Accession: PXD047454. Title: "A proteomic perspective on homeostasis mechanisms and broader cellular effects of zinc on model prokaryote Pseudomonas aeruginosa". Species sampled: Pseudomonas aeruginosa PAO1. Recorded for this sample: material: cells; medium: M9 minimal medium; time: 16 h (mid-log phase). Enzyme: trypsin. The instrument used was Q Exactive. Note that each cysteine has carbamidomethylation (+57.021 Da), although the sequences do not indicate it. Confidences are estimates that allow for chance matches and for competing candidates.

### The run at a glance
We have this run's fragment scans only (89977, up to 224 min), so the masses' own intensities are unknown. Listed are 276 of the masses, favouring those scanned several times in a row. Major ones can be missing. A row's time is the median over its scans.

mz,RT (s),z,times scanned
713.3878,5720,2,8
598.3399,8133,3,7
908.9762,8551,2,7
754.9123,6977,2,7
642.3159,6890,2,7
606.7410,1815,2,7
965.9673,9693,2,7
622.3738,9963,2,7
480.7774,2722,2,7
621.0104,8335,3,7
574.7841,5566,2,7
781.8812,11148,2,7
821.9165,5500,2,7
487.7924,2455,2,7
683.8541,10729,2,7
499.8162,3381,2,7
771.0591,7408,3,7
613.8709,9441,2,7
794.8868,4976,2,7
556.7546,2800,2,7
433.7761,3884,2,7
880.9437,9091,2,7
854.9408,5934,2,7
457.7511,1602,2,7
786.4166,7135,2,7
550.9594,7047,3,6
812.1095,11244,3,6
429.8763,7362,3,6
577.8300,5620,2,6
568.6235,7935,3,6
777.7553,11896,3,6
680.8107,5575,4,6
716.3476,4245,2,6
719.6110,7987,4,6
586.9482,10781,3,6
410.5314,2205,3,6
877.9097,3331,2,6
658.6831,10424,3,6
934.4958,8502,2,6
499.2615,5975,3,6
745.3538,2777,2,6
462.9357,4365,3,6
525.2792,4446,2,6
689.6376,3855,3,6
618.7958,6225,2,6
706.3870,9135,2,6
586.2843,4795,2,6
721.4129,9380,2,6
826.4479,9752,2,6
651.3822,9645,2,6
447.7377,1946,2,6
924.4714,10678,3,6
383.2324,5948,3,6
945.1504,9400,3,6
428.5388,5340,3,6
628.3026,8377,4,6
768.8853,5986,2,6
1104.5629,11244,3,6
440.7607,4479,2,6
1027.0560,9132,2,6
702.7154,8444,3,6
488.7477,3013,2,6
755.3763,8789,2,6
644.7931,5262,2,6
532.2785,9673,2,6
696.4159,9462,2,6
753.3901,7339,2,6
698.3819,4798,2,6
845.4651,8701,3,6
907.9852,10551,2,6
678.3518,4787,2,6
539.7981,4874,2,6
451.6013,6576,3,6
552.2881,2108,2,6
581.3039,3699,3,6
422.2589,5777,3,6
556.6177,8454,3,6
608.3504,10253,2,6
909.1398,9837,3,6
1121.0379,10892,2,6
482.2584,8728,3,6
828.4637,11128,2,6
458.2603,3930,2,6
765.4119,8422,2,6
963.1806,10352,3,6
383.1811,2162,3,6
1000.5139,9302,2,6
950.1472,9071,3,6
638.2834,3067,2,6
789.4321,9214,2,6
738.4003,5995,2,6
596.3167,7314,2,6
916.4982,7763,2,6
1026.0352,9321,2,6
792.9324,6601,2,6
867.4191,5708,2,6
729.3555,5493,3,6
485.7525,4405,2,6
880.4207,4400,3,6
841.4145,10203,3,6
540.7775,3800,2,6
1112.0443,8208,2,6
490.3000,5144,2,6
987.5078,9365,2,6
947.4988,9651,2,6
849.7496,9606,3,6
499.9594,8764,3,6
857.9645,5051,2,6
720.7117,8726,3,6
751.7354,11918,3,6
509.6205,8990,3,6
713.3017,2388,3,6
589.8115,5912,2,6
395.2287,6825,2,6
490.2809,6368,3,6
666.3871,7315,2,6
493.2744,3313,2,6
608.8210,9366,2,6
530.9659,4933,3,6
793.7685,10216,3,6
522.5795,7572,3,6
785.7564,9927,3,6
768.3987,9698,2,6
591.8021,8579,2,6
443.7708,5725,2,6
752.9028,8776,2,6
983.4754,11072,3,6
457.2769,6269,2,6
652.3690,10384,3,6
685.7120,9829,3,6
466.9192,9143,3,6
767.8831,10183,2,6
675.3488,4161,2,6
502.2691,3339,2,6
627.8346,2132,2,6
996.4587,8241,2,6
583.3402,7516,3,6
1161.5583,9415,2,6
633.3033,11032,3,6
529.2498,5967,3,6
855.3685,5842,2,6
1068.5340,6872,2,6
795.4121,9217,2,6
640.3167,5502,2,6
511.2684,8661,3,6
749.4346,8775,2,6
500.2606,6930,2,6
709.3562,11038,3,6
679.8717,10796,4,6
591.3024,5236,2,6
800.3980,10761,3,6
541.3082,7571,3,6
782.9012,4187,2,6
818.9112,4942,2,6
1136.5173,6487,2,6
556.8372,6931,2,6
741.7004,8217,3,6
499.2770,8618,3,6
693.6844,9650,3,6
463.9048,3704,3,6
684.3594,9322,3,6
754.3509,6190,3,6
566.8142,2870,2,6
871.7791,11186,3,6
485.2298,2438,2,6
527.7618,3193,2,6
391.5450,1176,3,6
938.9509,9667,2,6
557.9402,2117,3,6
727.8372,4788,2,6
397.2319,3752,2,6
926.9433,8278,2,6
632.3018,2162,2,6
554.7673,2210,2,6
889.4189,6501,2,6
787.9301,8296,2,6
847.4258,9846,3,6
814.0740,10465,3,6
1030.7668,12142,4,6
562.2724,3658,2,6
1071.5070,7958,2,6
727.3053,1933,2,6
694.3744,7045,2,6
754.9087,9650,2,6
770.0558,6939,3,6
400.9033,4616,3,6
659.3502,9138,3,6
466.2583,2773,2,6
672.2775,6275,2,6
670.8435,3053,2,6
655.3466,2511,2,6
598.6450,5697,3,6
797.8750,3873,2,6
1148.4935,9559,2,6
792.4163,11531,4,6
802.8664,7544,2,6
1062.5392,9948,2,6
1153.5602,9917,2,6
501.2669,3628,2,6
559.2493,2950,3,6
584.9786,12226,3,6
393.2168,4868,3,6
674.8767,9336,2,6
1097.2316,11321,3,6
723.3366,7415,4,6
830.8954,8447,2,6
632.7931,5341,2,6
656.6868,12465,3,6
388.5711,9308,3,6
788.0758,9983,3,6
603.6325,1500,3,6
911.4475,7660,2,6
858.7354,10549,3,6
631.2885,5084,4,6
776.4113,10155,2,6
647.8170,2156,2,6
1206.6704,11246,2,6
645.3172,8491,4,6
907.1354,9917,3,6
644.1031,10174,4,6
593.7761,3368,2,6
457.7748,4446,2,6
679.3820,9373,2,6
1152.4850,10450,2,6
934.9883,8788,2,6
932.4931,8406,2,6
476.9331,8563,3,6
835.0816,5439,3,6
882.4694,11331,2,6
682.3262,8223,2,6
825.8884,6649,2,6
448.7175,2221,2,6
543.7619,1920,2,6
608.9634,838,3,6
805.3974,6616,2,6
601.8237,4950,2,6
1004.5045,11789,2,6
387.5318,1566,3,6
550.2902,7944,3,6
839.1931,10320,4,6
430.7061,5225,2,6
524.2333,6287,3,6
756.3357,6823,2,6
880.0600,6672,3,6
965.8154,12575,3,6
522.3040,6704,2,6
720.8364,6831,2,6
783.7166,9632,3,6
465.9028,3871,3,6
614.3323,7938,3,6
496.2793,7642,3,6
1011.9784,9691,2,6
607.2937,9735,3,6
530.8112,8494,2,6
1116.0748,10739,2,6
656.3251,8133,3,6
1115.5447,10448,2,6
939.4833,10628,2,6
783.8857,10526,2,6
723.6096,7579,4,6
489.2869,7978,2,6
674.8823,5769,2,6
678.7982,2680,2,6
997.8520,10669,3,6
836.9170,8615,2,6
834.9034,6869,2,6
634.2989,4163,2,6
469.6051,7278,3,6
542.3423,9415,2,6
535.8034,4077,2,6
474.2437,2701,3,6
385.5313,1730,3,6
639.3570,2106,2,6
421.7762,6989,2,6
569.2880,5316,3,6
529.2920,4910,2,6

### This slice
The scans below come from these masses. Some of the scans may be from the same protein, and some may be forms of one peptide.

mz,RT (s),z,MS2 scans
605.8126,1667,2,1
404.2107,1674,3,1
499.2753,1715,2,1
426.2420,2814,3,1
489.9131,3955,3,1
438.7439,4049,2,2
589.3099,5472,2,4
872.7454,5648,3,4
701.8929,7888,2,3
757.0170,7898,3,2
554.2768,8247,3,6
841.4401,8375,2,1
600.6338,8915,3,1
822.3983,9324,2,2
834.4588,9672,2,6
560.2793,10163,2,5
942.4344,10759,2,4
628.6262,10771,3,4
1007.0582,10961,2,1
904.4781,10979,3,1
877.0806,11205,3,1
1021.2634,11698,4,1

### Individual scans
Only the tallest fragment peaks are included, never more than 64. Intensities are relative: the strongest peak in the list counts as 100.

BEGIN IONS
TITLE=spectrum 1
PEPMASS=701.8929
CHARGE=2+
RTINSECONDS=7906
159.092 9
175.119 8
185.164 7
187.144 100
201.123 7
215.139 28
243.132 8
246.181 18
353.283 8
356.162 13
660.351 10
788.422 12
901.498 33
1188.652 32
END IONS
Best candidate: TLSTVLQLDGEVK
Estimated probability: 90%
Explained peaks: 187.14 -> a2; 201.12 -> int. LS; 215.14 -> b2; 246.18 -> y2; 660.35 -> y6; 788.42 -> y7; 901.50 -> y8; 1188.65 -> y11

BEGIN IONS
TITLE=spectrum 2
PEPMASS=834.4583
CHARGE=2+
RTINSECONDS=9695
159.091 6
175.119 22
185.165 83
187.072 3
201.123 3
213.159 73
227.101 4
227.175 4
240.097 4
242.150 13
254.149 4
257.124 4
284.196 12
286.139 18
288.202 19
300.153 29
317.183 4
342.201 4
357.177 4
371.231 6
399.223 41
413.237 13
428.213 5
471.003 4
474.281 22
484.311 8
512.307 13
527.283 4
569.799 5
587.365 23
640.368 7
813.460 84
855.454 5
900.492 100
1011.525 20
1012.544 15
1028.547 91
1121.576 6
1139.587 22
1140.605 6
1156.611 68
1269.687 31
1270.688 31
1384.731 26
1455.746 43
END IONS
Best candidate: LVADLQQSPELWLR
Estimated probability: 99%
Explained peaks: 159.09 -> Imm-W; 175.12 -> y1; 185.17 -> a2; 187.07 -> int. AD; 213.16 -> b2; 227.10 -> int. PE; 242.15 -> int. LQ; 257.12 -> int. QQ; 284.20 -> b3; 286.14 -> int. VAD; 288.20 -> y2; 300.15 -> int. ADL; 357.18 -> int. DLQ; 371.23 -> a4; 399.22 -> b4; 428.21 -> int. ADLQ; 474.28 -> y3; 484.31 -> a5; 512.31 -> b5; 569.80 -> y9-H2O^2+; 587.37 -> y4; 640.37 -> b6; 813.46 -> y6; 855.45 -> b8; 900.49 -> y7; 1011.53 -> y8-NH3; 1028.55 -> y8; 1139.59 -> y9-NH3; 1156.61 -> y9; 1269.69 -> y10; 1270.69 -> y10 M+1; 1455.75 -> y12

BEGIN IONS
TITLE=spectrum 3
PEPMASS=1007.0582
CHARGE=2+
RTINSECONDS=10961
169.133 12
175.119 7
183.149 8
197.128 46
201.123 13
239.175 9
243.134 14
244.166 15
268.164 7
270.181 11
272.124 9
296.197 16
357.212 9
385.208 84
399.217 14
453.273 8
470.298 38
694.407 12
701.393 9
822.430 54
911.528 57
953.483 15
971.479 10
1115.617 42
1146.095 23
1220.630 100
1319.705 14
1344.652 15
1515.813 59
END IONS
Best candidate: LGVDIPVVPGIMPITNYSK
Estimated probability: 90%
Explained peaks: 169.13 -> int. PV-CO; 197.13 -> int. PV; 268.16 -> int. PGI; 270.18 -> b3; 272.12 -> int. GVD; 296.20 -> int. PVV; 357.21 -> a4; 385.21 -> b4; 694.41 -> b7; 822.43 -> y7; 953.48 -> y8; 1220.63 -> y11; 1319.71 -> y12; 1515.81 -> y14

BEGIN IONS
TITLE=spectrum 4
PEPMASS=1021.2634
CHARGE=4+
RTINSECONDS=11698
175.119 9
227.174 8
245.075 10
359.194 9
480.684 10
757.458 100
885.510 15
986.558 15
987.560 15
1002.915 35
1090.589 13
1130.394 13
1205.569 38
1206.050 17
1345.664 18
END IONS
Best candidate: no confident match

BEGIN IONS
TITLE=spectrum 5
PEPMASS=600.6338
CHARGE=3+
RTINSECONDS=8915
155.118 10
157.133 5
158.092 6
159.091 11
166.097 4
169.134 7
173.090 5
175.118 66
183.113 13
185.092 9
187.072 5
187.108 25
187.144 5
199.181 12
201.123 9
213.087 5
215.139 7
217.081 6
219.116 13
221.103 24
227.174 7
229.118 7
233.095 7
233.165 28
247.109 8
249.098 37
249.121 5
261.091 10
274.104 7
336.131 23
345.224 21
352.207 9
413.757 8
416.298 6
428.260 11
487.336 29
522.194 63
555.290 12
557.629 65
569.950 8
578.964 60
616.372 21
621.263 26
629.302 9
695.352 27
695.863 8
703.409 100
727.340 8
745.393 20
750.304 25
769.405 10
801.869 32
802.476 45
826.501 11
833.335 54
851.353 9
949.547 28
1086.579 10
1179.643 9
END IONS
Best candidate: [-17.0265]-QHSADVETFVSEAIKR
Estimated probability: 99%
Explained peaks: 158.09 -> y1-NH3; 175.12 -> y1; 187.07 -> int. AD; 187.11 -> int. VS; 201.12 -> int. VE-CO; 217.08 -> int. SE; 221.10 -> a2; 229.12 -> int. VE; 249.10 -> b2; 249.12 -> int. TF; 274.10 -> int. SAD; 336.13 -> b3; 352.21 -> y6^2+; 416.30 -> y3; 487.34 -> y4; 522.19 -> b5; 616.37 -> y5; 621.26 -> b6; 703.41 -> y6; 750.30 -> b7; 802.48 -> y7; 833.34 -> b8-H2O; 851.35 -> b8; 949.55 -> y8; 1179.64 -> y10

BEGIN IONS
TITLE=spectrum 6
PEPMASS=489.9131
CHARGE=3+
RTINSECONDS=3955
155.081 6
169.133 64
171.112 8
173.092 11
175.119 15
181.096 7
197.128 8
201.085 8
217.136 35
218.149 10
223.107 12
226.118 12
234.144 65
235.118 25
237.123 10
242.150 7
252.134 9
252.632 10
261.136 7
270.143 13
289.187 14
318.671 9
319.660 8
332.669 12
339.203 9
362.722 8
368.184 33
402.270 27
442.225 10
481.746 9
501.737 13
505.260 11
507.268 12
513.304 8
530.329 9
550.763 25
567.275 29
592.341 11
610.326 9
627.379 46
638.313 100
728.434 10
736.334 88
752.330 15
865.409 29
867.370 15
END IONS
Best candidate: VPTAPHLSCVGDSK
Estimated probability: 90%
Explained peaks: 169.13 -> a2; 197.13 -> b2; 234.14 -> y2; 252.13 -> int. PTA-H2O; 270.14 -> int. PTA; 501.74 -> y9^2+; 505.26 -> y5; 752.33 -> y7; 865.41 -> y8

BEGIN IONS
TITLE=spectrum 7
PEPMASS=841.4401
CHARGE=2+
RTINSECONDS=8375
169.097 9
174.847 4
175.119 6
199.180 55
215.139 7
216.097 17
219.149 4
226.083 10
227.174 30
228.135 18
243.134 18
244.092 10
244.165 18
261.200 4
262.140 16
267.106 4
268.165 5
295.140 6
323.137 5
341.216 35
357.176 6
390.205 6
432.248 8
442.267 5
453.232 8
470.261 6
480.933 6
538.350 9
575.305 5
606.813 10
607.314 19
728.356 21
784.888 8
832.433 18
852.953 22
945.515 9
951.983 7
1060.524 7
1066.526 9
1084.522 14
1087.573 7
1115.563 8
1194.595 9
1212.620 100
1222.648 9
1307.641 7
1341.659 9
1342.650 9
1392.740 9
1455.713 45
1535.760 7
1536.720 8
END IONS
Best candidate: not identified

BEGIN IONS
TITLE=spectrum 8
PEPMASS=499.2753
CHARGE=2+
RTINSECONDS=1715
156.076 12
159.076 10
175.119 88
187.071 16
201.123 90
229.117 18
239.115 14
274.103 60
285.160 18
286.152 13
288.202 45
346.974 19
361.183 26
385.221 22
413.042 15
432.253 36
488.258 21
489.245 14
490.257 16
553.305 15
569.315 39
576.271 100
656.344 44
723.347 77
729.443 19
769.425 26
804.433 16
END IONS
Best candidate: EVLSHASVR
Estimated probability: 99%
Explained peaks: 159.08 -> int. AS; 175.12 -> y1; 201.12 -> a2; 229.12 -> b2; 285.16 -> y5^2+; 385.22 -> y7^2+; 432.25 -> y4; 569.32 -> y5; 656.34 -> y6; 769.43 -> y7

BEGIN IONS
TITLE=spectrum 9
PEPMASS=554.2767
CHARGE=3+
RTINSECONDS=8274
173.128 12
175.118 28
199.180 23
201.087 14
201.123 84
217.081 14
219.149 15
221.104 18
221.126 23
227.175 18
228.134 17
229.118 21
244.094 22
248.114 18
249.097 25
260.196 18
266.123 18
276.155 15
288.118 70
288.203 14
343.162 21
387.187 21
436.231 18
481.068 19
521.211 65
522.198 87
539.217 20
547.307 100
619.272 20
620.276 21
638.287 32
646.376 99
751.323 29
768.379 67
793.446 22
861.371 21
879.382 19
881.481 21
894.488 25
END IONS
Best candidate: QHSADVETFVSEAIK
Estimated probability: 99%
Explained peaks: 201.09 -> int. EA; 201.12 -> int. VE-CO; 217.08 -> int. SE; 229.12 -> int. VE; 248.11 -> b2-H2O; 249.10 -> b2-NH3; 260.20 -> y2; 266.12 -> b2; 288.12 -> int. SEA; 387.19 -> int. VSEA; 521.21 -> b5-H2O; 522.20 -> b5-NH3; 539.22 -> b5; 547.31 -> y5; 620.28 -> b6-H2O; 638.29 -> b6; 646.38 -> y6; 793.45 -> y7; 894.49 -> y8

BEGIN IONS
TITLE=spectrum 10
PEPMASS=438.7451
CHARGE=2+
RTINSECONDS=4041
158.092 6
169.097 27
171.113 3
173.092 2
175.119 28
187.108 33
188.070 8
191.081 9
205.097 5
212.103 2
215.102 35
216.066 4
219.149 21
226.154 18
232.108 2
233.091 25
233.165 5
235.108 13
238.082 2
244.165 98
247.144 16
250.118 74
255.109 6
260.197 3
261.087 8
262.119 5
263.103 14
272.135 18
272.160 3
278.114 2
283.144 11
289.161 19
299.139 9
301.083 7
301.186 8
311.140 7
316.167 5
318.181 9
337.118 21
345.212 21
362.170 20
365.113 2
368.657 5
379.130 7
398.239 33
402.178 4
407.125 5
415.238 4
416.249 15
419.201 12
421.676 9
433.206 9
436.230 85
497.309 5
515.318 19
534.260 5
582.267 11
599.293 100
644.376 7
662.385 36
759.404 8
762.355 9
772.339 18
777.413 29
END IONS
Best candidate: VDFVATPK
Estimated probability: 99%
Explained peaks: 187.11 -> a2; 215.10 -> b2; 226.15 -> y2-H2O; 244.17 -> y2; 272.16 -> int. VAT; 318.18 -> int. FVA; 345.21 -> y3; 362.17 -> b3; 398.24 -> y4-H2O; 416.25 -> y4; 433.21 -> int. DFVA; 497.31 -> y5-H2O; 515.32 -> y5; 644.38 -> y6-H2O; 662.39 -> y6; 759.40 -> y7-H2O; 777.41 -> y7

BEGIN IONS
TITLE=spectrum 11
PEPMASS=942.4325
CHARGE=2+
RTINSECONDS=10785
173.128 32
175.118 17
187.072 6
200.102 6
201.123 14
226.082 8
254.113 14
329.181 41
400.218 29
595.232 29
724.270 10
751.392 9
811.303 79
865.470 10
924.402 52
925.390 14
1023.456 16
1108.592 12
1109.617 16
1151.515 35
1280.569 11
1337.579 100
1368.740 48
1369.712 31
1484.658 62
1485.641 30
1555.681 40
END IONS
Best candidate: SIQAFGEQVISEMCER
Estimated probability: 99%
Explained peaks: 173.13 -> a2; 175.12 -> y1; 187.07 -> int. GE; 200.10 -> int. QA; 201.12 -> b2; 329.18 -> b3; 400.22 -> b4; 595.23 -> y4; 724.27 -> y5; 811.30 -> y6; 1023.46 -> y8; 1151.52 -> y9; 1337.58 -> y11; 1484.66 -> y12; 1555.68 -> y13

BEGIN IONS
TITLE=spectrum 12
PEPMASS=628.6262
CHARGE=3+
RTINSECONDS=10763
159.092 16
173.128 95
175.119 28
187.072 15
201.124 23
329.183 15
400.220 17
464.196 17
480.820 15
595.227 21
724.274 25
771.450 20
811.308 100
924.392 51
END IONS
The same neutral mass as scan 11, at another charge and at about the same time. Shared peaks include that scan's b2, b3, b4, y1, y5 and y6.
Best candidate: SIQAFGEQVISEMCER
Estimated probability: 99%
Explained peaks: 173.13 -> a2; 175.12 -> y1; 187.07 -> int. GE; 201.12 -> b2; 329.18 -> b3; 400.22 -> b4; 464.20 -> y3; 724.27 -> y5; 811.31 -> y6; 924.39 -> y7

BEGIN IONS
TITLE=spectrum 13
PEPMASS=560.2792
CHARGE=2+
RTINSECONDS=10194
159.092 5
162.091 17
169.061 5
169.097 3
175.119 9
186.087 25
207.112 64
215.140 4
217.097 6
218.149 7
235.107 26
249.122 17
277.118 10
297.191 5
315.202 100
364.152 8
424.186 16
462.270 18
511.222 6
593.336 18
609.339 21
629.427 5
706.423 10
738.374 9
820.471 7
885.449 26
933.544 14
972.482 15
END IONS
Best candidate: FSFEFFPAK
Estimated probability: 99%
Explained peaks: 169.10 -> int. PA; 207.11 -> a2; 217.10 -> b2-H2O; 218.15 -> y2; 235.11 -> b2; 249.12 -> int. FE-CO; 277.12 -> int. FE; 297.19 -> y3-H2O; 315.20 -> y3; 364.15 -> int. SFE; 424.19 -> int. FEF; 462.27 -> y4; 511.22 -> b4; 609.34 -> y5; 738.37 -> y6; 885.45 -> y7; 972.48 -> y8
Probably mixed in: GQLNLASLFR (2+, m/z 559.82): 175.12 -> y1; 186.09 -> b2; 593.34 -> y5; 706.42 -> y6; 820.47 -> y7; 933.54 -> y8

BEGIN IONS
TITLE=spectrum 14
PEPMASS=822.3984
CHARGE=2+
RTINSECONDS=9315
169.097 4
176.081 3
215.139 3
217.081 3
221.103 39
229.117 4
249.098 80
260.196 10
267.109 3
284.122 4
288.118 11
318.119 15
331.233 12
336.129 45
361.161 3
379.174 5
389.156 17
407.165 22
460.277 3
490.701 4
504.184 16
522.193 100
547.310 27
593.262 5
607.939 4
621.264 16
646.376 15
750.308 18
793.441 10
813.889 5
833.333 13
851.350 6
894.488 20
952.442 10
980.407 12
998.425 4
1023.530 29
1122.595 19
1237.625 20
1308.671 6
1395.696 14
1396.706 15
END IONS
Compared with scan 9, the neutral mass is about 17.03 Da lighter. Shared peaks include that scan's y2, y5, y6, y7 and y8. Moved by the same mass: scan 9's b2 to 249.10, b5 to 522.19, b6 to 621.26.
Best candidate: [-17.0265]-QHSADVETFVSEAIK
Estimated probability: 99%
Explained peaks: 217.08 -> int. SE; 221.10 -> a2; 229.12 -> int. VE; 249.10 -> b2; 260.20 -> y2; 288.12 -> int. SEA; 318.12 -> b3-H2O; 331.23 -> y3; 336.13 -> b3; 379.17 -> a4; 389.16 -> b4-H2O; 407.17 -> b4; 460.28 -> y4; 490.70 -> b9-H2O^2+; 504.18 -> b5-H2O; 522.19 -> b5; 547.31 -> y5; 593.26 -> a6; 621.26 -> b6; 646.38 -> y6; 750.31 -> b7; 793.44 -> y7; 813.89 -> precursor-NH3^2+; 833.33 -> b8-H2O; 851.35 -> b8; 894.49 -> y8; 980.41 -> b9-H2O; 998.43 -> b9; 1023.53 -> y9; 1122.60 -> y10; 1237.63 -> y11; 1308.67 -> y12; 1395.70 -> y13; 1396.71 -> y13 M+1

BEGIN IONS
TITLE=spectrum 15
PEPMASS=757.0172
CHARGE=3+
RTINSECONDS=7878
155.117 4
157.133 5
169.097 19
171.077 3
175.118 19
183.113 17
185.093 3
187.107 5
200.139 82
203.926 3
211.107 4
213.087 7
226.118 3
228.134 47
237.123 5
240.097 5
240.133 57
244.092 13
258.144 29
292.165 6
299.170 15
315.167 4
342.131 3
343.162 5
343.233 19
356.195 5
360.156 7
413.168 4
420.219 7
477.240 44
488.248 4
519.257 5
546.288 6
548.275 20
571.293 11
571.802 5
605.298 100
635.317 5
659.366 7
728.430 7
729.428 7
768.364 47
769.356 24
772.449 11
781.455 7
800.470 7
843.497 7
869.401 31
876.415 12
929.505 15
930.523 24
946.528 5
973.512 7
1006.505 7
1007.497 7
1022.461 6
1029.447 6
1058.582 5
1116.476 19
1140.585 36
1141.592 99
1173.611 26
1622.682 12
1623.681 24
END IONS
Best candidate: NLAGYKPDFFSCTYGAGGSTR
Estimated probability: 99%
Explained peaks: 175.12 -> y1; 185.09 -> int. PD-CO; 200.14 -> a2; 211.11 -> b2-NH3; 213.09 -> int. PD; 228.13 -> b2; 292.17 -> int. YK; 299.17 -> b3; 356.20 -> b4; 360.16 -> int. PDF; 420.22 -> y4; 477.24 -> y5; 488.25 -> int. KPDF; 519.26 -> b5; 548.28 -> y6; 605.30 -> y7; 768.36 -> y8; 869.40 -> y9; 1006.51 -> b9; 1029.45 -> y10; 1116.48 -> y11; 1622.68 -> y15

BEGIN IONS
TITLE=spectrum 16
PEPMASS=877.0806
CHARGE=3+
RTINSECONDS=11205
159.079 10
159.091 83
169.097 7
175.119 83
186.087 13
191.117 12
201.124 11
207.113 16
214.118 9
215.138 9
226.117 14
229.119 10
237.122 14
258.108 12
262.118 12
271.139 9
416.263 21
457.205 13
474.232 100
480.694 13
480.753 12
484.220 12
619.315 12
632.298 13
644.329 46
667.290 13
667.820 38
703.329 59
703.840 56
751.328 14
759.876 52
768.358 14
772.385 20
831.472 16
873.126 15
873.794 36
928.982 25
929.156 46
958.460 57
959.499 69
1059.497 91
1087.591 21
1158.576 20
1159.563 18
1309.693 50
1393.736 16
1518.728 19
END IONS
Best candidate: SFNGENWLYFNVVTGEQGLPSDR
Estimated probability: 90%
Explained peaks: 159.09 -> Imm-W; 175.12 -> y1; 186.09 -> int. QG; 201.12 -> int. VT; 207.11 -> a2; 214.12 -> int. NV; 258.11 -> int. EQ; 262.12 -> int. FN; 457.21 -> y4-NH3; 474.23 -> y4; 644.33 -> y6; 759.88 -> y14^2+; 772.39 -> y7; 958.46 -> y9; 1059.50 -> y10; 1158.58 -> y11; 1518.73 -> y14

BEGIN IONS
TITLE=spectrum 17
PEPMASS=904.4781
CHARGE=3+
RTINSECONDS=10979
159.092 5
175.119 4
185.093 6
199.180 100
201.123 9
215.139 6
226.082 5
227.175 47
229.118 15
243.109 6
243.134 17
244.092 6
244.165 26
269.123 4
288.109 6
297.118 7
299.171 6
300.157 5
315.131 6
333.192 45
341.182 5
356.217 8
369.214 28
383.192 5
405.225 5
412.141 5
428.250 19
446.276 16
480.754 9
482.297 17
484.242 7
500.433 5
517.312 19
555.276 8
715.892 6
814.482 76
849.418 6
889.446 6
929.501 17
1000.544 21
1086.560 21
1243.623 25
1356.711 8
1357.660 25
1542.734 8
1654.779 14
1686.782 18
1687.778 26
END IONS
Best candidate: LLEGGAPGLHFYTLNQADPSLAIWK
Estimated probability: 90%
Explained peaks: 159.09 -> Imm-W; 185.09 -> int. PS; 199.18 -> a2; 201.12 -> int. SL; 215.14 -> int. TL; 226.08 -> int. EGG-H2O; 227.18 -> b2; 243.11 -> int. NQ; 243.13 -> int. LE; 244.09 -> int. EGG; 300.16 -> int. LEG; 315.13 -> int. QAD; 333.19 -> y2; 356.22 -> b3; 369.21 -> int. PSLA; 405.23 -> int. PGLH; 446.28 -> y3; 482.30 -> int. PSLAI; 517.31 -> y4; 814.48 -> y7; 929.50 -> y8; 1000.54 -> y9

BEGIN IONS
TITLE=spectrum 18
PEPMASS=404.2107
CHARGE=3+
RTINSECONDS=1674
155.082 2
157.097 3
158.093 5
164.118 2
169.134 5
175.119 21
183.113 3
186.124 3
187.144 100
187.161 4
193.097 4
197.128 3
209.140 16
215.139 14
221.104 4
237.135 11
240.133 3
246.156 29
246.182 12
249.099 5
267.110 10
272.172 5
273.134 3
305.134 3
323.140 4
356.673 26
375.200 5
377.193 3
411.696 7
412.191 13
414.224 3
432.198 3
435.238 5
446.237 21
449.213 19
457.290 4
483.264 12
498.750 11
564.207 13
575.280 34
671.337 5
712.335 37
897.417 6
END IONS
Best candidate: TLVGQHEAEAR
Estimated probability: 99%
Explained peaks: 157.10 -> int. VG; 158.09 -> y1-NH3; 175.12 -> y1; 187.14 -> a2; 197.13 -> b2-H2O; 215.14 -> b2; 246.16 -> y2; 249.10 -> int. HE-H2O; 267.11 -> int. HE; 356.67 -> y6^2+; 375.20 -> y3; 411.70 -> y7-H2O^2+; 412.19 -> y7-NH3^2+; 446.24 -> y4; 449.21 -> y8^2+; 498.75 -> y9^2+; 575.28 -> y5; 712.34 -> y6; 897.42 -> y8

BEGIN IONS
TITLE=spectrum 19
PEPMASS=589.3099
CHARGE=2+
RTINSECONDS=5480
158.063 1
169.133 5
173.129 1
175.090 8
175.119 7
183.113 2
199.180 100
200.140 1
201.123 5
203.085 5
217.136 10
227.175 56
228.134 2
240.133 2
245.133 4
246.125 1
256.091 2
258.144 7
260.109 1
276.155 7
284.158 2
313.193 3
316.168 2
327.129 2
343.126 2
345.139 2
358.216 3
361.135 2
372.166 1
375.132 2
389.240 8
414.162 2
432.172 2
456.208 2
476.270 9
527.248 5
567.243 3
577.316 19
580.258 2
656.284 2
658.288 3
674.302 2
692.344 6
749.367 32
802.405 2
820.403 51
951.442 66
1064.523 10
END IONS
Best candidate: LLMAGDTSLEK
Estimated probability: 99%
Explained peaks: 173.13 -> int. SL-CO; 175.09 -> int. MA-CO; 183.11 -> int. SL-H2O; 199.18 -> a2; 201.12 -> int. SL; 203.09 -> int. MA; 217.14 -> int. LM-CO; 227.18 -> b2; 245.13 -> int. LM; 258.14 -> y2-H2O; 276.16 -> y2; 316.17 -> int. LMA; 345.14 -> int. AGDT; 358.22 -> b3; 361.14 -> int. GDTS; 375.13 -> int. MAGD; 389.24 -> y3; 476.27 -> y4; 577.32 -> y5; 692.34 -> y6; 749.37 -> y7; 820.40 -> y8; 951.44 -> y9; 1064.52 -> y10

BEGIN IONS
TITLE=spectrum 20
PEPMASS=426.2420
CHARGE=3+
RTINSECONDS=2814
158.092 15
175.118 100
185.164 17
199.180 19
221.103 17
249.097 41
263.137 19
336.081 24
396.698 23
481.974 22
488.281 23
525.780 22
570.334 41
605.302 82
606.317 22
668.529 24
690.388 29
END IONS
Best candidate: LLAQGSHPNALR
Estimated probability: 85%
Explained peaks: 158.09 -> y1-NH3; 175.12 -> y1; 199.18 -> a2; 525.78 -> y10^2+; 570.33 -> b6

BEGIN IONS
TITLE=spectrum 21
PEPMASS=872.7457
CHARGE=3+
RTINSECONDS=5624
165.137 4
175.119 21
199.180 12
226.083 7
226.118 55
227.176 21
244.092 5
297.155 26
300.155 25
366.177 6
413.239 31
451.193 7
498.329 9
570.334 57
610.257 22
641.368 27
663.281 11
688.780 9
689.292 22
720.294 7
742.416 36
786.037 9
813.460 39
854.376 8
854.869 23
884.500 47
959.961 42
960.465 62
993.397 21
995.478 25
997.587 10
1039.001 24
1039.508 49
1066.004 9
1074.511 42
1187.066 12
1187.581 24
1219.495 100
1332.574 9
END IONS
Best candidate: no peptide assigned

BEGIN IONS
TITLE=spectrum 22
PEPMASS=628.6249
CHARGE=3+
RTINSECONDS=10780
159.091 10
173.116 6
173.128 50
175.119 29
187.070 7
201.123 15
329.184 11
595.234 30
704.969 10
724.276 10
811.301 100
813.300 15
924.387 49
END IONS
Same neutral mass as scan 11, at another charge and at about the same time. Recurring here: scan 11's b2, b3, y1, y4, y5 and y6.
Best candidate: SIQAFGEQVISEMCER
Estimated probability: 90%
Explained peaks: 173.13 -> a2; 175.12 -> y1; 187.07 -> int. GE; 201.12 -> b2; 329.18 -> b3; 595.23 -> y4; 724.28 -> y5; 811.30 -> y6; 924.39 -> y7

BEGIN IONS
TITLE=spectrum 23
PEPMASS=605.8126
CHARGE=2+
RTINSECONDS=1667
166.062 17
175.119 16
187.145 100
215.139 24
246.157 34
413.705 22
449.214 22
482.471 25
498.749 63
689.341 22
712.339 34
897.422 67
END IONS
Same neutral mass as scan 18, in a different charge state and at about the same time. Shared peaks include scan 18's b2, y1, y2, y6, y8, y8^2+ and y9^2+.
Best candidate: TLVGQHEAEAR
Estimated probability: 99%
Explained peaks: 175.12 -> y1; 187.15 -> a2; 215.14 -> b2; 246.16 -> y2; 449.21 -> y8^2+; 498.75 -> y9^2+; 712.34 -> y6; 897.42 -> y8

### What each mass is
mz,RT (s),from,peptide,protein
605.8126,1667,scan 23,TLVGQHEAEAR,ubiJ
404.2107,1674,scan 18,TLVGQHEAEAR,ubiJ
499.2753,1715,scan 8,EVLSHASVR,speE2
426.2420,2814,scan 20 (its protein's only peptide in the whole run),LLAQGSHPNALR,DegV domain-containing protein (Q9I599) (rests on one peptide)
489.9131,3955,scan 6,VPTAPHLSCVGDSK,metF
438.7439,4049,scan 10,VDFVATPK,Inactive transglutaminase fused to 7 transmembrane helices (Q9I2X2)
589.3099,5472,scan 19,LLMAGDTSLEK,Inactive transglutaminase fused to 7 transmembrane helices (Q9I2X2)
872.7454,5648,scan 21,unassigned,-
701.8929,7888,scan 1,TLSTVLQLDGEVK,metF
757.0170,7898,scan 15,NLAGYKPDFFSCTYGAGGSTR,metF
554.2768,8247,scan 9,QHSADVETFVSEAIK,Inactive transglutaminase fused to 7 transmembrane helices (Q9I2X2)
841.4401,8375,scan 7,unassigned,-
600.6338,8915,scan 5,[-17.0265]-QHSADVETFVSEAIKR,Inactive transglutaminase fused to 7 transmembrane helices (Q9I2X2)
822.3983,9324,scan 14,[-17.0265]-QHSADVETFVSEAIK,Inactive transglutaminase fused to 7 transmembrane helices (Q9I2X2)
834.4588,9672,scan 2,LVADLQQSPELWLR,Inactive transglutaminase fused to 7 transmembrane helices (Q9I2X2)
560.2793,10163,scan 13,FSFEFFPAK,metF
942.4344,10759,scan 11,SIQAFGEQVISEMCER,metF
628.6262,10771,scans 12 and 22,SIQAFGEQVISEMCER,metF
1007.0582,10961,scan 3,LGVDIPVVPGIMPITNYSK,metF
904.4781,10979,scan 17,LLEGGAPGLHFYTLNQADPSLAIWK,metF
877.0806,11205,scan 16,SFNGENWLYFNVVTGEQGLPSDR,Inactive transglutaminase fused to 7 transmembrane helices (Q9I2X2)
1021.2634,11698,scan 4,unassigned,-

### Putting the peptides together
- Scans 1, 3, 6, 11, 12, 13, 15, 17 and 22: 7 peptides of Methylenetetrahydrofolate reductase (metF, Q9I687). These scans cover residues 16-24, 38-58, 61-87, 197-215 and 244-284 of its 290 residues.
- Scans 2, 5, 9, 10, 14, 16 and 19: 6 peptides of Inactive transglutaminase fused to 7 transmembrane helices (PA1767, Q9I2X2). These scans cover residues 49-56, 155-170, 181-191 and 215-251 of its 508 residues.